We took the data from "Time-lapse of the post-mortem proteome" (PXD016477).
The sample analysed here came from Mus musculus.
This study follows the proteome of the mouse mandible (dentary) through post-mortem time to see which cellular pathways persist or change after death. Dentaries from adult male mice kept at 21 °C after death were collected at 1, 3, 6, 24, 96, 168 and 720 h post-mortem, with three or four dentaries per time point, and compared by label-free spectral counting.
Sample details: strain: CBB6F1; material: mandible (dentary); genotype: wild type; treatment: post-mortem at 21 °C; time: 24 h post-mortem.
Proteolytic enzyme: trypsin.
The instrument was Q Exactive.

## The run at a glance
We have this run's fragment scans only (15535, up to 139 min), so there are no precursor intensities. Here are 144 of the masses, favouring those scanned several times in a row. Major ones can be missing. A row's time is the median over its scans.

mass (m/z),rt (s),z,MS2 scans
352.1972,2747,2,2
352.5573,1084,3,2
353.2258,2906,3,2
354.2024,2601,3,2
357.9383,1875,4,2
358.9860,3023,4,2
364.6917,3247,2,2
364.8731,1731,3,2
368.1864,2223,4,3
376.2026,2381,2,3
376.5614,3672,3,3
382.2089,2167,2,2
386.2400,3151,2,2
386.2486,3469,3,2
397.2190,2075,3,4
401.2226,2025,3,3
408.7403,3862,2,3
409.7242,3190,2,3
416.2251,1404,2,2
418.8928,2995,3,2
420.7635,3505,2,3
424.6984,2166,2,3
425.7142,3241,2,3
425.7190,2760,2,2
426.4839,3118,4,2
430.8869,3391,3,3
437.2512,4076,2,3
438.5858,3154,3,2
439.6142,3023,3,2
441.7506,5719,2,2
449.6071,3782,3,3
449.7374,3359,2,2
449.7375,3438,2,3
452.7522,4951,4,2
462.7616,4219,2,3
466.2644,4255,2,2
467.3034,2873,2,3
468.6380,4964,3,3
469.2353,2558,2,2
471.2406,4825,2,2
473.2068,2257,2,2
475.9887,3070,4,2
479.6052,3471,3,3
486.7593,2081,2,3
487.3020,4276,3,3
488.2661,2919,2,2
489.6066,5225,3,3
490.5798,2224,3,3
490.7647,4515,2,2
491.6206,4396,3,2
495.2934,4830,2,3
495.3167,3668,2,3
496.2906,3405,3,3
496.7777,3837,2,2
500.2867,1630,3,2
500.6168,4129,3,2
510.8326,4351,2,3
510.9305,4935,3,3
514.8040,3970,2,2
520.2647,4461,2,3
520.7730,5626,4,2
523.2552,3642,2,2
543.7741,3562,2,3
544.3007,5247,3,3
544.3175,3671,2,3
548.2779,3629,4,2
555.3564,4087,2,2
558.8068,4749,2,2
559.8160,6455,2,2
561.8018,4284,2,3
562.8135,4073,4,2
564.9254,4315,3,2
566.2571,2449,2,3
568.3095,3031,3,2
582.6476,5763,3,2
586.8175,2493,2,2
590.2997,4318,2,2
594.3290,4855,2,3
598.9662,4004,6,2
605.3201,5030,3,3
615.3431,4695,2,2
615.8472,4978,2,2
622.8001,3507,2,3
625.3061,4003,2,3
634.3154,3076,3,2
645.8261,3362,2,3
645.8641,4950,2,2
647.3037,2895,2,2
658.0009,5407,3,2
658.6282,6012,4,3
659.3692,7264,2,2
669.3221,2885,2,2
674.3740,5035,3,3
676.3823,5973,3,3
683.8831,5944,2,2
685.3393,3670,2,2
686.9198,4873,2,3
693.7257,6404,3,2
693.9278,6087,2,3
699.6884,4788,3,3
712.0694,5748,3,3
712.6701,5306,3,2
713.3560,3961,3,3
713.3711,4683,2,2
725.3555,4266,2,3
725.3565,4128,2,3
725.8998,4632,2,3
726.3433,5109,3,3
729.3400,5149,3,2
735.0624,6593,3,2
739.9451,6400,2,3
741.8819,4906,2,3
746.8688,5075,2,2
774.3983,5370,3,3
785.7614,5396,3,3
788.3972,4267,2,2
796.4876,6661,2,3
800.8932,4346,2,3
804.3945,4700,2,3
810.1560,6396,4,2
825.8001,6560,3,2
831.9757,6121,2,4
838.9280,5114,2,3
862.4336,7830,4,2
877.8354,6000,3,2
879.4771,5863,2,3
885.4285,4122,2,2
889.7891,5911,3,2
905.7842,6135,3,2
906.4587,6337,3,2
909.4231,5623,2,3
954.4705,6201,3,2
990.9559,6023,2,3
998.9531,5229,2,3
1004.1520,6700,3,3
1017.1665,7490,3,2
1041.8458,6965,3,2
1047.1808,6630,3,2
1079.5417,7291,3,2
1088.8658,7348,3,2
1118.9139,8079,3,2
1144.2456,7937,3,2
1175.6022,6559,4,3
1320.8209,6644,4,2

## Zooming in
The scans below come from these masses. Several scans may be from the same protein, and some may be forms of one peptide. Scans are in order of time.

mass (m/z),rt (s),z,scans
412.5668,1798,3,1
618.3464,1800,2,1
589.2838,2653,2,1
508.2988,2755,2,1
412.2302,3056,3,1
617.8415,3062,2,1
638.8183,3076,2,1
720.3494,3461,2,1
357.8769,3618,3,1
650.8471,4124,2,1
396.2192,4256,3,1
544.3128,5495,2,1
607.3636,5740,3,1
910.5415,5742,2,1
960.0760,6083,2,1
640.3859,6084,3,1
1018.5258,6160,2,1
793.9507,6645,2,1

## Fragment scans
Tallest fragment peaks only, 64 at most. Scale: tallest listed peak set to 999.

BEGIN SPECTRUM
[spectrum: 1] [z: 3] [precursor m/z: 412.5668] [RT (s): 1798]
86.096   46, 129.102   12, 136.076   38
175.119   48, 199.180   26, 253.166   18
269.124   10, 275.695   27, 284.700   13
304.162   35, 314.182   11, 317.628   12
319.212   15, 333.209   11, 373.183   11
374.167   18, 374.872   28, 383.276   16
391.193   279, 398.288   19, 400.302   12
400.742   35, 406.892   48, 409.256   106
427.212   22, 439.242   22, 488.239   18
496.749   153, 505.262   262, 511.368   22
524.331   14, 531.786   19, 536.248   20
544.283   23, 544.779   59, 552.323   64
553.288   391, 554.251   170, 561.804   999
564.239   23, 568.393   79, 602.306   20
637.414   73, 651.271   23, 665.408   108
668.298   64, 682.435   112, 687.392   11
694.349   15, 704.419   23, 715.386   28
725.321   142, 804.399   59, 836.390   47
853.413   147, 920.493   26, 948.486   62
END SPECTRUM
Proposed sequence: LLRKGNYSER (99%)
Source protein: Histone H2A type 3 (H2ac25, Q8BFU2) (or a close relative)
Interpreted peaks:
- 175.119: y1
- 304.162: y2
- 391.193: y3
- 554.251: y4
- 668.298: y5
- 725.321: y6
- 853.413: y7
- 427.212: y7++
- 505.262: y8++
- 561.804: y9++
- 374.872: y9+++
- 383.276: b3
- 511.368: b4
- 568.393: b5
- 284.700: b5++
- 682.435: b6
- 373.183: y3-H2O
- 374.167: y3-NH3
- 536.248: y4-H2O
- 651.271: y5-NH3
- 836.390: y7-NH3
- 496.749: y8-NH3++
- 553.288: y9-NH3++
- 275.695: b5-H2O++
- 665.408: b6-NH3
- 333.209: b6-NH3++
- 199.180: a2
- 406.892: precursor-NH3+++
- 398.288: int. LRK
- 86.096: L/I immonium
- 136.076: Y immonium

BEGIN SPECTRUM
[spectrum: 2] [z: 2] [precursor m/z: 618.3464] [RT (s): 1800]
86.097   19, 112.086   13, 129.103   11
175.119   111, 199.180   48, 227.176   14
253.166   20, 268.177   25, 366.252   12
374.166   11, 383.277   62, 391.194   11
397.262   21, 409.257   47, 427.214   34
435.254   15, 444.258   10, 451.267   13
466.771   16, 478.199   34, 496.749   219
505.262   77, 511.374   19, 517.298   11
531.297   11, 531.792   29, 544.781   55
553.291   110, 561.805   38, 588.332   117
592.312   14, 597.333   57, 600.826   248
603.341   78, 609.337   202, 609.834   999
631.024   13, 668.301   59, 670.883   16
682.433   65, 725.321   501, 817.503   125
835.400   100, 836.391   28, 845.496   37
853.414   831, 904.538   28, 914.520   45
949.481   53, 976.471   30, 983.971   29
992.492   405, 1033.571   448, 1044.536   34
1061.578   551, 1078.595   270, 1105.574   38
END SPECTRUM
Same neutral mass as scan 1, at another charge and at about the same time. The peaks in common include that scan's y1, y3, y5, y6, y7, y7++, y8++ and y9++.
Proposed sequence: LLRKGNYSER (99%)
Source protein: Histone H2A type 3 (H2ac25, Q8BFU2) (or a close relative)
Interpreted peaks:
- 175.119: y1
- 391.194: y3
- 668.301: y5
- 725.321: y6
- 853.414: y7
- 427.214: y7++
- 505.262: y8++
- 561.805: y9++
- 227.176: b2
- 383.277: b3
- 511.374: b4
- 682.433: b6
- 845.496: b7
- 466.771: b8++
- 1061.578: b9
- 531.297: b9++
- 374.166: y3-NH3
- 835.400: y7-H2O
- 836.391: y7-NH3
- 992.492: y8-NH3
- 496.749: y8-NH3++
- 1105.574: y9-NH3
- 553.291: y9-NH3++
- 366.252: b3-NH3
- 914.520: b8-H2O
- 1044.536: b9-NH3
- 199.180: a2
- 817.503: a7
- 609.337: precursor-H2O++
- 609.834: precursor-NH3++
- 86.097: L/I immonium
- 112.086: R-NH3 immonium

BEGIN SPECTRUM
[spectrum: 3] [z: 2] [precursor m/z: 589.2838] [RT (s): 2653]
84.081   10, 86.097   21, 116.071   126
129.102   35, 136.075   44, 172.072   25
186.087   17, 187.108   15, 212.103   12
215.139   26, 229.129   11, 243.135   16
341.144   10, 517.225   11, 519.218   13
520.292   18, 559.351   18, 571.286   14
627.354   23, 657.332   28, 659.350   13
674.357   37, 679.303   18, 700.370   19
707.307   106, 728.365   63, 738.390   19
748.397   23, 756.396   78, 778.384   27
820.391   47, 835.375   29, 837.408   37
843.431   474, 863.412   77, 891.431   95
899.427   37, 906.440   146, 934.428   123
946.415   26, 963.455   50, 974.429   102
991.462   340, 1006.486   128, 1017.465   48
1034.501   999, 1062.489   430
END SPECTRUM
Proposed sequence: GNYSERVGAGAP (99%)
Source protein: Histone H2A type 3 (H2ac25, Q8BFU2) (or a close relative)
Interpreted peaks:
- 116.071: y1
- 187.108: y2
- 627.354: y7
- 756.396: y8
- 843.431: y9
- 1006.486: y10
- 172.072: b2
- 707.307: b6
- 863.412: b8
- 934.428: b9
- 991.462: b10
- 1062.489: b11
- 738.390: y8-H2O
- 974.429: b10-NH3
- 906.440: a9
- 963.455: a10
- 1034.501: a11
- 186.087: int. GAG
- 136.075: Y immonium

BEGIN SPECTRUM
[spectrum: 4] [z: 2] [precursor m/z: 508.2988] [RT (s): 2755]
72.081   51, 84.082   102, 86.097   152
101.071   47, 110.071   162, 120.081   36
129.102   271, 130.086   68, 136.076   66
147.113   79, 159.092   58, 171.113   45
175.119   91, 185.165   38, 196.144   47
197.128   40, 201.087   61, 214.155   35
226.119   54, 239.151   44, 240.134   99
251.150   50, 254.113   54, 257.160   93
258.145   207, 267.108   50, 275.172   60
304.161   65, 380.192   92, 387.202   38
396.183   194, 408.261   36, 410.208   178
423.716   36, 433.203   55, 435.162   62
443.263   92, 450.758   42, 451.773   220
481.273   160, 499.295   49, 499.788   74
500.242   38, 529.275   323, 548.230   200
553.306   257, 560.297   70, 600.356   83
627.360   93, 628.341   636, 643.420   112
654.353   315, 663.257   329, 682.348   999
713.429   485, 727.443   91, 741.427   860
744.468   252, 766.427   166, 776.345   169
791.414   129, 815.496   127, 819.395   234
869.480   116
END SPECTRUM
Proposed sequence: (ac)-ASATRVIQK (99%)
Source protein: NADH dehydrogenase [ubiquinone] 1 alpha subcomplex subunit 7 (Ndufa7, Q9Z1P6)
Interpreted peaks:
- 147.113: y1
- 275.172: y2
- 643.420: y5
- 744.468: y6
- 815.496: y7
- 408.261: y7++
- 451.773: y8++
- 201.087: b2
- 529.275: b5
- 628.341: b6
- 741.427: b7
- 869.480: b8
- 129.102: y1-H2O
- 130.086: y1-NH3
- 257.160: y2-H2O
- 258.145: y2-NH3
- 727.443: y6-NH3
- 443.263: y8-NH3++
- 254.113: b3-H2O
- 713.429: a7
- 499.295: precursor-H2O++
- 499.788: precursor-NH3++
- 72.081: V immonium
- 84.082: K-NH3 immonium
- 86.097: L/I immonium
- 101.071: Q immonium

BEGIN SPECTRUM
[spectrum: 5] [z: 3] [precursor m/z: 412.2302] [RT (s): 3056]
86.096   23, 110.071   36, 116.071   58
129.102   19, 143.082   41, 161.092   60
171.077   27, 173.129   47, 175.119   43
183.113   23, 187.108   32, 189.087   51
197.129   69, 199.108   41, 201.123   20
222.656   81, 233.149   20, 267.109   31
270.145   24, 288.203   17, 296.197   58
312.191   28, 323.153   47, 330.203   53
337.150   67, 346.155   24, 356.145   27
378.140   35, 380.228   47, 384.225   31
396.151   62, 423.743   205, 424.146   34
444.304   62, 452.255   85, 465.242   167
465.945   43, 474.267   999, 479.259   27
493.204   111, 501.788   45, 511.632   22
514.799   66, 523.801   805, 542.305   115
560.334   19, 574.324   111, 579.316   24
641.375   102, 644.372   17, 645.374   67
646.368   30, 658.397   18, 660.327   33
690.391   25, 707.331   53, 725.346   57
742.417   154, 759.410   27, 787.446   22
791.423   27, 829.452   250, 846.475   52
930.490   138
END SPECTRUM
Proposed sequence: STVTSTVDRLR (99%)
Source protein: Collagenase 3 (Mmp13, P33435)
Interpreted peaks:
- 175.119: y1
- 288.203: y2
- 444.304: y3
- 222.656: y3++
- 658.397: y5
- 380.228: y6++
- 846.475: y7
- 423.743: y7++
- 474.267: y8++
- 523.801: y9++
- 574.324: y10++
- 189.087: b2
- 542.305: y4-NH3
- 641.375: y5-NH3
- 742.417: y6-NH3
- 829.452: y7-NH3
- 514.799: y9-H2O++
- 171.077: b2-H2O
- 270.145: b3-H2O
- 465.242: b9-H2O++
- 161.092: a2
- 173.129: int. TV-CO
- 183.113: int. TV-H2O
- 201.123: int. TV
- 86.096: L/I immonium

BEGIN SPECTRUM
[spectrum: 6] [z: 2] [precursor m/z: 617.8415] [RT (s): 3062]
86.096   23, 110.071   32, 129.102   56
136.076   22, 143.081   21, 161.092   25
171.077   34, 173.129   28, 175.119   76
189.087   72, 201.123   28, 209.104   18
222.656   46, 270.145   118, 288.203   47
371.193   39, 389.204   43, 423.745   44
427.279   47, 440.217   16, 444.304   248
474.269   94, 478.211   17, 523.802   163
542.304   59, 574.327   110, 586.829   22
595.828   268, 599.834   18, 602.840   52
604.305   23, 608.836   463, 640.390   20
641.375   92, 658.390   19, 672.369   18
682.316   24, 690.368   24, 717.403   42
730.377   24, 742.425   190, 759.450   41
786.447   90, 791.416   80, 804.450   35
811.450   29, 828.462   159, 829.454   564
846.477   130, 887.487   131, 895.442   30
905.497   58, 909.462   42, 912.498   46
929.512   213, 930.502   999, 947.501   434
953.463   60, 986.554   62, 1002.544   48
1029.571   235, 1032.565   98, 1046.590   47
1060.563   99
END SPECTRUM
The same neutral mass as scan 5, in a different charge state and at about the same time. Shared peaks include scan 5's y1, y2, y3, y7, y7++, y8++, y9++ and y10++.
Proposed sequence: STVTSTVDRLR (99%)
Source protein: Collagenase 3 (Mmp13, P33435)
Interpreted peaks:
- 175.119: y1
- 288.203: y2
- 444.304: y3
- 759.450: y6
- 846.477: y7
- 423.745: y7++
- 474.269: y8++
- 1046.590: y9
- 523.802: y9++
- 574.327: y10++
- 189.087: b2
- 389.204: b4
- 1060.563: b10
- 427.279: y3-NH3
- 542.304: y4-NH3
- 640.390: y5-H2O
- 641.375: y5-NH3
- 742.425: y6-NH3
- 828.462: y7-H2O
- 829.454: y7-NH3
- 929.512: y8-H2O
- 930.502: y8-NH3
- 1029.571: y9-NH3
- 171.077: b2-H2O
- 270.145: b3-H2O
- 371.193: b4-H2O
- 161.092: a2
- 1032.565: a10
- 608.836: precursor-H2O++
- 173.129: int. TV-CO
- 201.123: int. TV
- 86.096: L/I immonium

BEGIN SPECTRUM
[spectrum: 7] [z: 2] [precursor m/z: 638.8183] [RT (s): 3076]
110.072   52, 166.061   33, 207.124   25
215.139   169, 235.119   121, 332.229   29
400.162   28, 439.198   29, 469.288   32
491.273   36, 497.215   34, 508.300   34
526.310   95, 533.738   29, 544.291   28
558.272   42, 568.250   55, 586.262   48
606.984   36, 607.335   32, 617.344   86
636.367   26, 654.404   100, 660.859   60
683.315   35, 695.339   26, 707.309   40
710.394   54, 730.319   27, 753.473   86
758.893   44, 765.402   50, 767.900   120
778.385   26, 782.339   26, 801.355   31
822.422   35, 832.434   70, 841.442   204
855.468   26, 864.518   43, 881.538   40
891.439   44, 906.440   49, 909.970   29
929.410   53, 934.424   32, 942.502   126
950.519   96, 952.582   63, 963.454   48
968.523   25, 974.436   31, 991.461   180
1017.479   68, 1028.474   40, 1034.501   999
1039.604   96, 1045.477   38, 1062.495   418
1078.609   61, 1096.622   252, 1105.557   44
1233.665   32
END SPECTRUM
Relative to scan 3, the neutral mass is about 99.07 Da heavier. The peaks in common include scan 3's b6, b10 and b11. Shifted by that mass: scan 3's y1 to 215.139 (y2 here), y8 to 855.468 (y9 here), y9 to 942.502 (y10 here), y10 to 1105.557 (y11 here).
Proposed sequence: GNYSERVGAGAPV (99%)
Source protein: Histone H2A type 3 (H2ac25, Q8BFU2) (or a close relative)
Interpreted peaks:
- 215.139: y2
- 855.468: y9
- 942.502: y10
- 1105.557: y11
- 707.309: b6
- 991.461: b10
- 1062.495: b11
- 974.436: b10-NH3
- 1045.477: b11-NH3
- 1034.501: a11

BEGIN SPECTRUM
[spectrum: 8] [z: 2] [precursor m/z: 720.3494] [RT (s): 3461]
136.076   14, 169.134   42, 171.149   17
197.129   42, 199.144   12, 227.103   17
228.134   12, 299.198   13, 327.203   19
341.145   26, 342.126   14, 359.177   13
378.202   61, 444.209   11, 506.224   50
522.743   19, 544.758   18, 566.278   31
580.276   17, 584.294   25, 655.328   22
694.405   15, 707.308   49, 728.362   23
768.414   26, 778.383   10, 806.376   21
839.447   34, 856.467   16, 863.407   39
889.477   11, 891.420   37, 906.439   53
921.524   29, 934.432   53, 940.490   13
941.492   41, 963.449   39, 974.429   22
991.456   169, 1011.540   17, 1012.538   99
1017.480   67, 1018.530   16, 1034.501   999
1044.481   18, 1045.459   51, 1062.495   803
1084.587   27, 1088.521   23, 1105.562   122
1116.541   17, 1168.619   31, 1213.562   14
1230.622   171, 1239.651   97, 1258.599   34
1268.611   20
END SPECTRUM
Relative to scan 7, this peptide measures about 163.06 Da heavier. Shared peaks include that scan's b6, b10 and b11. Moved by the same mass: scan 7's y2 to 378.202 (y3 here), y9 to 1018.530 (y10 here), y10 to 1105.562 (y11 here), y11 to 1268.611 (y12 here).
Proposed sequence: GNYSERVGAGAPVY (99%)
Source protein: Histone H2A type 3 (H2ac25, Q8BFU2) (or a close relative)
Interpreted peaks:
- 378.202: y3
- 889.477: y9
- 1018.530: y10
- 1105.562: y11
- 1268.611: y12
- 707.308: b6
- 806.376: b7
- 863.407: b8
- 934.432: b9
- 991.456: b10
- 1062.495: b11
- 580.276: b12++
- 1258.599: b13
- 1088.521: y11-NH3
- 974.429: b10-NH3
- 1044.481: b11-H2O
- 1045.459: b11-NH3
- 522.743: b11-H2O++
- 778.383: a7
- 906.439: a9
- 1034.501: a11
- 1230.622: a13
- 169.134: int. PV-CO
- 197.129: int. PV
- 228.134: int. VGA
- 136.076: Y immonium

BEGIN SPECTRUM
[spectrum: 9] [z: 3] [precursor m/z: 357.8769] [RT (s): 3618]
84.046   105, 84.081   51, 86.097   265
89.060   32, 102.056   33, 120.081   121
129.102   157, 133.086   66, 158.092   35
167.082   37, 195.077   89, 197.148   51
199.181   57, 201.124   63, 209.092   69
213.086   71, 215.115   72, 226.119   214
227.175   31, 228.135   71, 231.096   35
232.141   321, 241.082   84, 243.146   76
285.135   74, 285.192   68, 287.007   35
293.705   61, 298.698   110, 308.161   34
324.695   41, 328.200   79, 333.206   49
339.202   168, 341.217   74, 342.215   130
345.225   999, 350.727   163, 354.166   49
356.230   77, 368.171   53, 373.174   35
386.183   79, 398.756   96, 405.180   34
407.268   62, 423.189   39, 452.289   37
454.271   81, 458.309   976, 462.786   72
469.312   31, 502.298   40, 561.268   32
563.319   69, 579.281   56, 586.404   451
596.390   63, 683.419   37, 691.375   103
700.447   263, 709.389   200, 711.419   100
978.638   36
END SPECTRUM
Proposed sequence: EELNKLLGR (99%)
Source protein: Histone H2A type 3 (H2ac25, Q8BFU2) (or a close relative)
Interpreted peaks:
- 232.141: y2
- 345.225: y3
- 458.309: y4
- 586.404: y5
- 293.705: y5++
- 700.447: y6
- 350.727: y6++
- 407.268: y7++
- 158.092: y1-NH3
- 215.115: y2-NH3
- 328.200: y3-NH3
- 285.192: y5-NH3++
- 683.419: y6-NH3
- 342.215: y6-NH3++
- 398.756: y7-NH3++
- 462.786: y8-H2O++
- 241.082: b2-H2O
- 354.166: b3-H2O
- 709.389: b6-H2O
- 102.056: a1
- 231.096: a2
- 199.181: int. LL-CO
- 227.175: int. LL
- 228.135: int. LN
- 243.146: int. NK
- 356.230: int. LNK
- 469.312: int. LNKL
- 84.046: E-H2O immonium
- 84.081: K-NH3 immonium
- 86.097: L/I immonium

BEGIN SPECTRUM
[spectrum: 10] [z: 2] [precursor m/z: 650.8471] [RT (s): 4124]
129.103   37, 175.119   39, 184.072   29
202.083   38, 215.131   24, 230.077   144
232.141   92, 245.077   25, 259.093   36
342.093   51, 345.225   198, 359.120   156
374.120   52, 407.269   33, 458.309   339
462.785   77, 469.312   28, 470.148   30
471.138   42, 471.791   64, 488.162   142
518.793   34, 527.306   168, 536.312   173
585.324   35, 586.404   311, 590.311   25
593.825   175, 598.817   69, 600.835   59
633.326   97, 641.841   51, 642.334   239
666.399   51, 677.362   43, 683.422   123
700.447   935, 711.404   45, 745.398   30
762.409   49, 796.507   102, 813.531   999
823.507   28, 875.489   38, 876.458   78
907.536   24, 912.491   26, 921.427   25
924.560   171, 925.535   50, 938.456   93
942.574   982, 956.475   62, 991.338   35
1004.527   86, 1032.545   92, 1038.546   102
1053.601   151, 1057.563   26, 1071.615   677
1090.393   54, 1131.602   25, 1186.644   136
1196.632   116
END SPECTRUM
Relative to scan 9, this peptide measures about 229.07 Da heavier. Recurring here: scan 9's y2, y3, y4, y5, y6 and y7++.
Proposed sequence: NDEELNKLLGR (99%)
Source protein: Histone H2A type 3 (H2ac25, Q8BFU2) (or a close relative)
Interpreted peaks:
- 175.119: y1
- 232.141: y2
- 345.225: y3
- 458.309: y4
- 586.404: y5
- 700.447: y6
- 813.531: y7
- 407.269: y7++
- 942.574: y8
- 471.791: y8++
- 1071.615: y9
- 536.312: y9++
- 1186.644: y10
- 593.825: y10++
- 230.077: b2
- 359.120: b3
- 488.162: b4
- 956.475: b8
- 683.422: y6-NH3
- 796.507: y7-NH3
- 924.560: y8-H2O
- 462.785: y8-H2O++
- 1053.601: y9-H2O
- 527.306: y9-H2O++
- 342.093: b3-NH3
- 470.148: b4-H2O
- 471.138: b4-NH3
- 938.456: b8-H2O
- 202.083: a2
- 641.841: precursor-H2O++
- 642.334: precursor-NH3++
- 245.077: int. DE
- 259.093: int. EE
- 374.120: int. DEE
- 469.312: int. LNKL

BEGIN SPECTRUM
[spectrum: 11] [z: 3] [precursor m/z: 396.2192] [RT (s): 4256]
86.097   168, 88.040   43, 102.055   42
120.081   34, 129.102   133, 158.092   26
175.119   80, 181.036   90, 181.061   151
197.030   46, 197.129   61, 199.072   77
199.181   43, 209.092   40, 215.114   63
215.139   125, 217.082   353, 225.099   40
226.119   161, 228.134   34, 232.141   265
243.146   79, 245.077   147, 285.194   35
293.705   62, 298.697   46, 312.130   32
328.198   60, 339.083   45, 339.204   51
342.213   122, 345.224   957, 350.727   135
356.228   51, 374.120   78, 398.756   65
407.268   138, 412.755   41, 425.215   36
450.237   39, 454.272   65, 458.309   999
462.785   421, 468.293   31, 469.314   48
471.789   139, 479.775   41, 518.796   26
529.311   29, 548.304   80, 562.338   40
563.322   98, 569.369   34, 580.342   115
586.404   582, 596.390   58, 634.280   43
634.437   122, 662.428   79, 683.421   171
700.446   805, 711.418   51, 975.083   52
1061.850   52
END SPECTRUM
Relative to scan 10, this peptide measures about 114.04 Da lighter. The peaks in common include that scan's y1, y2, y3, y4, y5, y6, y7++ and y8++. Moved by the same mass: scan 10's b3 to 245.077 (b2 here), b4 to 374.120 (b3 here).
Proposed sequence: DEELNKLLGR (99%)
Source protein: Histone H2A type 3 (H2ac25, Q8BFU2) (or a close relative)
Interpreted peaks:
- 175.119: y1
- 232.141: y2
- 345.224: y3
- 458.309: y4
- 586.404: y5
- 293.705: y5++
- 700.446: y6
- 350.727: y6++
- 407.268: y7++
- 471.789: y8++
- 245.077: b2
- 374.120: b3
- 158.092: y1-NH3
- 215.114: y2-NH3
- 328.198: y3-NH3
- 285.194: y5-NH3++
- 683.421: y6-NH3
- 342.213: y6-NH3++
- 398.756: y7-NH3++
- 462.785: y8-H2O++
- 88.040: a1
- 217.082: a2
- 228.134: int. LN
- 243.146: int. NK
- 356.228: int. LNK
- 469.314: int. LNKL
- 86.097: L/I immonium
- 102.055: E immonium

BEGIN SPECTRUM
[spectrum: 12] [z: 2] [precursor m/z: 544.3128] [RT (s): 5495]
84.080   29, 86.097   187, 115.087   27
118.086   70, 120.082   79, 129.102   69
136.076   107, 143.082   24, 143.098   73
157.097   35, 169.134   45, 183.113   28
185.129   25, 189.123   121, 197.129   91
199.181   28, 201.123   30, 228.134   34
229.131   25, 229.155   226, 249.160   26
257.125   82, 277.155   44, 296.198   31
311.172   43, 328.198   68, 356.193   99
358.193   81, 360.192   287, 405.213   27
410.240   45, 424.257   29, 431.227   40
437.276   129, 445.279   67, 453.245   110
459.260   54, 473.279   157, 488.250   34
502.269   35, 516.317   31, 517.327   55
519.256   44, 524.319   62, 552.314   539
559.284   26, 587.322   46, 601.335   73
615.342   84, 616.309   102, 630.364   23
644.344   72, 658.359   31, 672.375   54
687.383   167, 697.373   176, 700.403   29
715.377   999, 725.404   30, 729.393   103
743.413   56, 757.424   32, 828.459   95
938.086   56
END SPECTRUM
Proposed sequence: VGAGAPVYLAAV (99%)
Source protein: Histone H2A type 3 (H2ac25, Q8BFU2) (or a close relative)
Interpreted peaks:
- 118.086: y1
- 189.123: y2
- 157.097: b2
- 228.134: b3
- 356.193: b5
- 453.245: b6
- 552.314: b7
- 715.377: b8
- 828.459: b9
- 697.373: b8-H2O
- 129.102: a2
- 328.198: a5
- 524.319: a7
- 687.383: a8
- 115.087: int. AA-CO
- 143.082: int. AA
- 169.134: int. PV-CO
- 185.129: int. LA
- 197.129: int. PV
- 249.160: int. YL-CO
- 257.125: int. GAGA
- 277.155: int. YL
- 360.192: int. PVY
- 431.227: int. APVY
- 473.279: int. PVYL
- 86.097: L/I immonium
- 136.076: Y immonium

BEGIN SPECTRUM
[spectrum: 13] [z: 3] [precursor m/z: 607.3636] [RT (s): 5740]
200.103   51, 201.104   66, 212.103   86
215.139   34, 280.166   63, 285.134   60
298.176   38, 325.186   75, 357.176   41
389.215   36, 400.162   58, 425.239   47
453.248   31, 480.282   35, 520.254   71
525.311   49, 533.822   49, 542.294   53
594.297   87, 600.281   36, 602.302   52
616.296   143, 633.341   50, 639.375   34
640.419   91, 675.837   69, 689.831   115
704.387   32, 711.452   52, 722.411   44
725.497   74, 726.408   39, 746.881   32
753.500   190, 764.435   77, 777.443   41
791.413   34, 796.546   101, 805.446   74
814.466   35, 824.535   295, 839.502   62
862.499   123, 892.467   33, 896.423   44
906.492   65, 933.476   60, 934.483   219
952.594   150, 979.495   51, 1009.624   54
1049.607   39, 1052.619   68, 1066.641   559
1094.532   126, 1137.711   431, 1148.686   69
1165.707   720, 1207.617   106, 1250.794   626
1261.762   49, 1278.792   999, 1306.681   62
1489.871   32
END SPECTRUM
Proposed sequence: LLGRVTIAQGGVLPNIQA (99%)
Source protein: Histone H2A type 3 (H2ac25, Q8BFU2) (or a close relative)
Interpreted peaks:
- 542.294: y5
- 640.419: b6
- 753.500: b7
- 824.535: b8
- 952.594: b9
- 1009.624: b10
- 1066.641: b11
- 533.822: b11++
- 1165.707: b12
- 1278.792: b13
- 200.103: y2-H2O
- 1049.607: b11-NH3
- 525.311: b11-NH3++
- 1148.686: b12-NH3
- 1261.762: b13-NH3
- 796.546: a8
- 1137.711: a12
- 1250.794: a13
- 212.103: int. PN
- 215.139: int. TI
- 325.186: int. LPN
- 453.248: int. PNIQ

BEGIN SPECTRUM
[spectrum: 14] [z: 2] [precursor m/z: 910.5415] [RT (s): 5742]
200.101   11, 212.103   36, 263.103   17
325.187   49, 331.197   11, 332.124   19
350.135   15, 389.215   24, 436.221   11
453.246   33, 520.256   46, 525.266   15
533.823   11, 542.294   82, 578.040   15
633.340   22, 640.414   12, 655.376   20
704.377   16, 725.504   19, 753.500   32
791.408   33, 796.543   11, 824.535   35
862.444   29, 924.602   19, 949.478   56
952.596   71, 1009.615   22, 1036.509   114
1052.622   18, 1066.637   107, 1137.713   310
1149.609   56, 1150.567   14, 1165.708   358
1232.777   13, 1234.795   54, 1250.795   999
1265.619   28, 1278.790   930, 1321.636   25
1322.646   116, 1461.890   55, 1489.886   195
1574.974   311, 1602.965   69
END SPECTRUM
Same neutral mass as scan 13, at another charge and at about the same time. Recurring here: scan 13's b8, b9, b10, b11, b11++, b12, b13 and y5.
Proposed sequence: LLGRVTIAQGGVLPNIQA (99%)
Source protein: Histone H2A type 3 (H2ac25, Q8BFU2) (or a close relative)
Interpreted peaks:
- 331.197: y3
- 542.294: y5
- 655.376: y6
- 640.414: b6
- 753.500: b7
- 824.535: b8
- 952.596: b9
- 1009.615: b10
- 1066.637: b11
- 533.823: b11++
- 1165.708: b12
- 1278.790: b13
- 1489.886: b15
- 1602.965: b16
- 200.101: y2-H2O
- 525.266: y5-NH3
- 725.504: a7
- 796.543: a8
- 924.602: a9
- 1137.713: a12
- 1250.795: a13
- 1461.890: a15
- 1574.974: a16
- 212.103: int. PN
- 325.187: int. LPN
- 453.246: int. PNIQ

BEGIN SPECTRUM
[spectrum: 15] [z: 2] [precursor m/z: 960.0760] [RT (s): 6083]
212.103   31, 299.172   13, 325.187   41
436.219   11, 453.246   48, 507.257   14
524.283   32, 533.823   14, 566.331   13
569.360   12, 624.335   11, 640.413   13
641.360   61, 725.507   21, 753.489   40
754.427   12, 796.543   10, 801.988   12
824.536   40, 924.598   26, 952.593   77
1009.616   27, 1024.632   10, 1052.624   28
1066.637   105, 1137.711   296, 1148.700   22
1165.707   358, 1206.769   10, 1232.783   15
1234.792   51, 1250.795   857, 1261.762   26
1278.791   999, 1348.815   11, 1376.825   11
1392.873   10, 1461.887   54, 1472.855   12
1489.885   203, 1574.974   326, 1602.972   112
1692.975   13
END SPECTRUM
Against scan 13, this peptide measures about 99.07 Da heavier. Recurring here: scan 13's b6, b8, b9, b10, b11, b11++, b12 and b13. Shifted by that mass: that scan's y5 to 641.360 (y6 here).
Proposed sequence: LLGRVTIAQGGVLPNIQAV (99%)
Source protein: Histone H2A type 3 (H2ac25, Q8BFU2) (or a close relative)
Interpreted peaks:
- 641.360: y6
- 1692.975: y17
- 640.413: b6
- 824.536: b8
- 952.593: b9
- 1009.616: b10
- 1066.637: b11
- 533.823: b11++
- 1165.707: b12
- 1278.791: b13
- 1489.885: b15
- 1602.972: b16
- 801.988: b16++
- 299.172: y3-H2O
- 624.335: y6-NH3
- 1261.762: b13-NH3
- 1472.855: b15-NH3
- 796.543: a8
- 924.598: a9
- 1137.711: a12
- 1250.795: a13
- 1461.887: a15
- 1574.974: a16
- 212.103: int. PN
- 325.187: int. LPN
- 453.246: int. PNIQ
- 524.283: int. PNIQA

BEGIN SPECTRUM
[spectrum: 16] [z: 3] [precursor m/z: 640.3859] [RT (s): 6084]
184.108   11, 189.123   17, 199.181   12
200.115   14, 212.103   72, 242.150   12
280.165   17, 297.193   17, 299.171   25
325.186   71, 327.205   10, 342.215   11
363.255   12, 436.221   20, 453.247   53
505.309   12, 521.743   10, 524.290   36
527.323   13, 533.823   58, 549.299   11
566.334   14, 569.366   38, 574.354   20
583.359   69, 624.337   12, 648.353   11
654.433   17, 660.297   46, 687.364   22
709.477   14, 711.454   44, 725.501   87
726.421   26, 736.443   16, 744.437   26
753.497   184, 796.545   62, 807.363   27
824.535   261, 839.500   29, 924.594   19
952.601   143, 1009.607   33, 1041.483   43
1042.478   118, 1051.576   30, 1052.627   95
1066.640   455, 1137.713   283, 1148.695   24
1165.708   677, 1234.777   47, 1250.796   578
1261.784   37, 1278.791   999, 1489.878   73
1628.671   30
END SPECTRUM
Same neutral mass as scan 15, at another charge and at about the same time. The peaks in common include that scan's b8, b9, b10, b11, b11++, b12, b13 and b15.
Proposed sequence: LLGRVTIAQGGVLPNIQAV (99%)
Source protein: Histone H2A type 3 (H2ac25, Q8BFU2) (or a close relative)
Interpreted peaks:
- 189.123: y2
- 753.497: b7
- 824.535: b8
- 952.601: b9
- 1009.607: b10
- 505.309: b10++
- 1066.640: b11
- 533.823: b11++
- 1165.708: b12
- 583.359: b12++
- 1278.791: b13
- 1489.878: b15
- 299.171: y3-H2O
- 624.337: y6-NH3
- 1148.695: b12-NH3
- 574.354: b12-H2O++
- 736.443: b15-H2O++
- 199.181: a2
- 725.501: a7
- 796.545: a8
- 924.594: a9
- 1137.713: a12
- 1250.796: a13
- 184.108: int. PN-CO
- 212.103: int. PN
- 242.150: int. IQ
- 325.186: int. LPN
- 327.205: int. GGVL
- 453.247: int. PNIQ

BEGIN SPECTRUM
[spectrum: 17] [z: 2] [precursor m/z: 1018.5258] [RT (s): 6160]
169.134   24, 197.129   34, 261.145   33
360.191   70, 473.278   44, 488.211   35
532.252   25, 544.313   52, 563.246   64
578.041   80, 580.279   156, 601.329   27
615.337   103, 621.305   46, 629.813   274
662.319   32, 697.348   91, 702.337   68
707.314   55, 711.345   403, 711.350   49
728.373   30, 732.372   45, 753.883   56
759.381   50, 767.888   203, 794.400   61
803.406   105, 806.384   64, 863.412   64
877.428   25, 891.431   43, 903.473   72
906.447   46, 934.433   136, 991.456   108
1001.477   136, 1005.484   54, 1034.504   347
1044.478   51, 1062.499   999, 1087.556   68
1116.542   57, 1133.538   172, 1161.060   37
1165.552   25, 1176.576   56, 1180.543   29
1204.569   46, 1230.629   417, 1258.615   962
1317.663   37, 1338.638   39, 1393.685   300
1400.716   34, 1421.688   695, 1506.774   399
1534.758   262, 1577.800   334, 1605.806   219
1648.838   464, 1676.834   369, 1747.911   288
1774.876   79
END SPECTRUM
Relative to scan 8, the neutral mass is about 596.35 Da heavier. Shared peaks include scan 8's b6, b7, b8, b9, b10, b11, b12++ and b13.
Proposed sequence: GNYSERVGAGAPVYLAAVLE (99%)
Source protein: Histone H2A type 3 (H2ac25, Q8BFU2) (or a close relative)
Interpreted peaks:
- 261.145: y2
- 707.314: b6
- 806.384: b7
- 863.412: b8
- 934.433: b9
- 991.456: b10
- 1062.499: b11
- 580.279: b12++
- 1258.615: b13
- 629.813: b13++
- 1421.688: b14
- 711.345: b14++
- 1534.758: b15
- 767.888: b15++
- 1605.806: b16
- 803.406: b16++
- 1676.834: b17
- 1044.478: b11-H2O
- 621.305: b13-NH3++
- 702.337: b14-H2O++
- 759.381: b15-NH3++
- 794.400: b16-H2O++
- 906.447: a9
- 1034.504: a11
- 1230.629: a13
- 1393.685: a14
- 1506.774: a15
- 1577.800: a16
- 1648.838: a17
- 169.134: int. PV-CO
- 197.129: int. PV
- 360.191: int. PVY
- 473.278: int. PVYL
- 544.313: int. PVYLA

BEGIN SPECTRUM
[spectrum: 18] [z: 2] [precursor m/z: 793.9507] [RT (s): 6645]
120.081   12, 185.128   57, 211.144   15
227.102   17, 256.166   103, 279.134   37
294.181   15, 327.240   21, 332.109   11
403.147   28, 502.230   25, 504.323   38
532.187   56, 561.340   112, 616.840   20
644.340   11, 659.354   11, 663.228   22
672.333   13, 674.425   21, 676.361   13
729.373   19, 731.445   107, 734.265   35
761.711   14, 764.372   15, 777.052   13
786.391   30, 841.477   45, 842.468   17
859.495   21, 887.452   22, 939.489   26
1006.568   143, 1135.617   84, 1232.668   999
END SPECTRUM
Proposed sequence: LAAVPEFQGLGPLFK (99%)
Source protein: Coatomer subunit gamma-1 (Copg1, Q9QZE5)
Interpreted peaks:
- 294.181: y2
- 504.323: y4
- 561.340: y5
- 674.425: y6
- 731.445: y7
- 1006.568: y9
- 1135.617: y10
- 1232.668: y11
- 616.840: y11++
- 185.128: b2
- 256.166: b3
- 211.144: int. PL
- 227.102: int. PE
- 502.230: int. PEFQ
- 672.333: int. PEFQGL
- 120.081: F immonium

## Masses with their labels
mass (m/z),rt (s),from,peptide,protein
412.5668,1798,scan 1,LLRKGNYSER,H2ac25 (or a close relative)
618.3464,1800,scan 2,LLRKGNYSER,H2ac25 (or a close relative)
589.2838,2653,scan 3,GNYSERVGAGAP,H2ac25 (or a close relative)
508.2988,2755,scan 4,(ac)-ASATRVIQK,Ndufa7
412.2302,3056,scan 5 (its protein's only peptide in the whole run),STVTSTVDRLR,Mmp13 (rests on one peptide)
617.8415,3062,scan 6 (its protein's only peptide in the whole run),STVTSTVDRLR,Mmp13 (rests on one peptide)
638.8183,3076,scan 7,GNYSERVGAGAPV,H2ac25 (or a close relative)
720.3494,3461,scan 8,GNYSERVGAGAPVY,H2ac25 (or a close relative)
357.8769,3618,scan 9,EELNKLLGR,H2ac25 (or a close relative)
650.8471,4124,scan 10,NDEELNKLLGR,H2ac25 (or a close relative)
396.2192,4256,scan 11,DEELNKLLGR,H2ac25 (or a close relative)
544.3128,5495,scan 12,VGAGAPVYLAAV,H2ac25 (or a close relative)
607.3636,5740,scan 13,LLGRVTIAQGGVLPNIQA,H2ac25 (or a close relative)
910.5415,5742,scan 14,LLGRVTIAQGGVLPNIQA,H2ac25 (or a close relative)
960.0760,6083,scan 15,LLGRVTIAQGGVLPNIQAV,H2ac25 (or a close relative)
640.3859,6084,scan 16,LLGRVTIAQGGVLPNIQAV,H2ac25 (or a close relative)
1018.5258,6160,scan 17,GNYSERVGAGAPVYLAAVLE,H2ac25 (or a close relative)
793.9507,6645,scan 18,LAAVPEFQGLGPLFK,Copg1

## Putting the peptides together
- Scans 1, 2, 3, 7, 8, 9, 10, 11, 12, 13, 14, 15, 16 and 17: 11 peptides of Histone H2A type 3 (H2ac25, Q8BFU2). These scans cover residues 34-57 and 90-115 of its 130 residues. Each could also come from a close relative.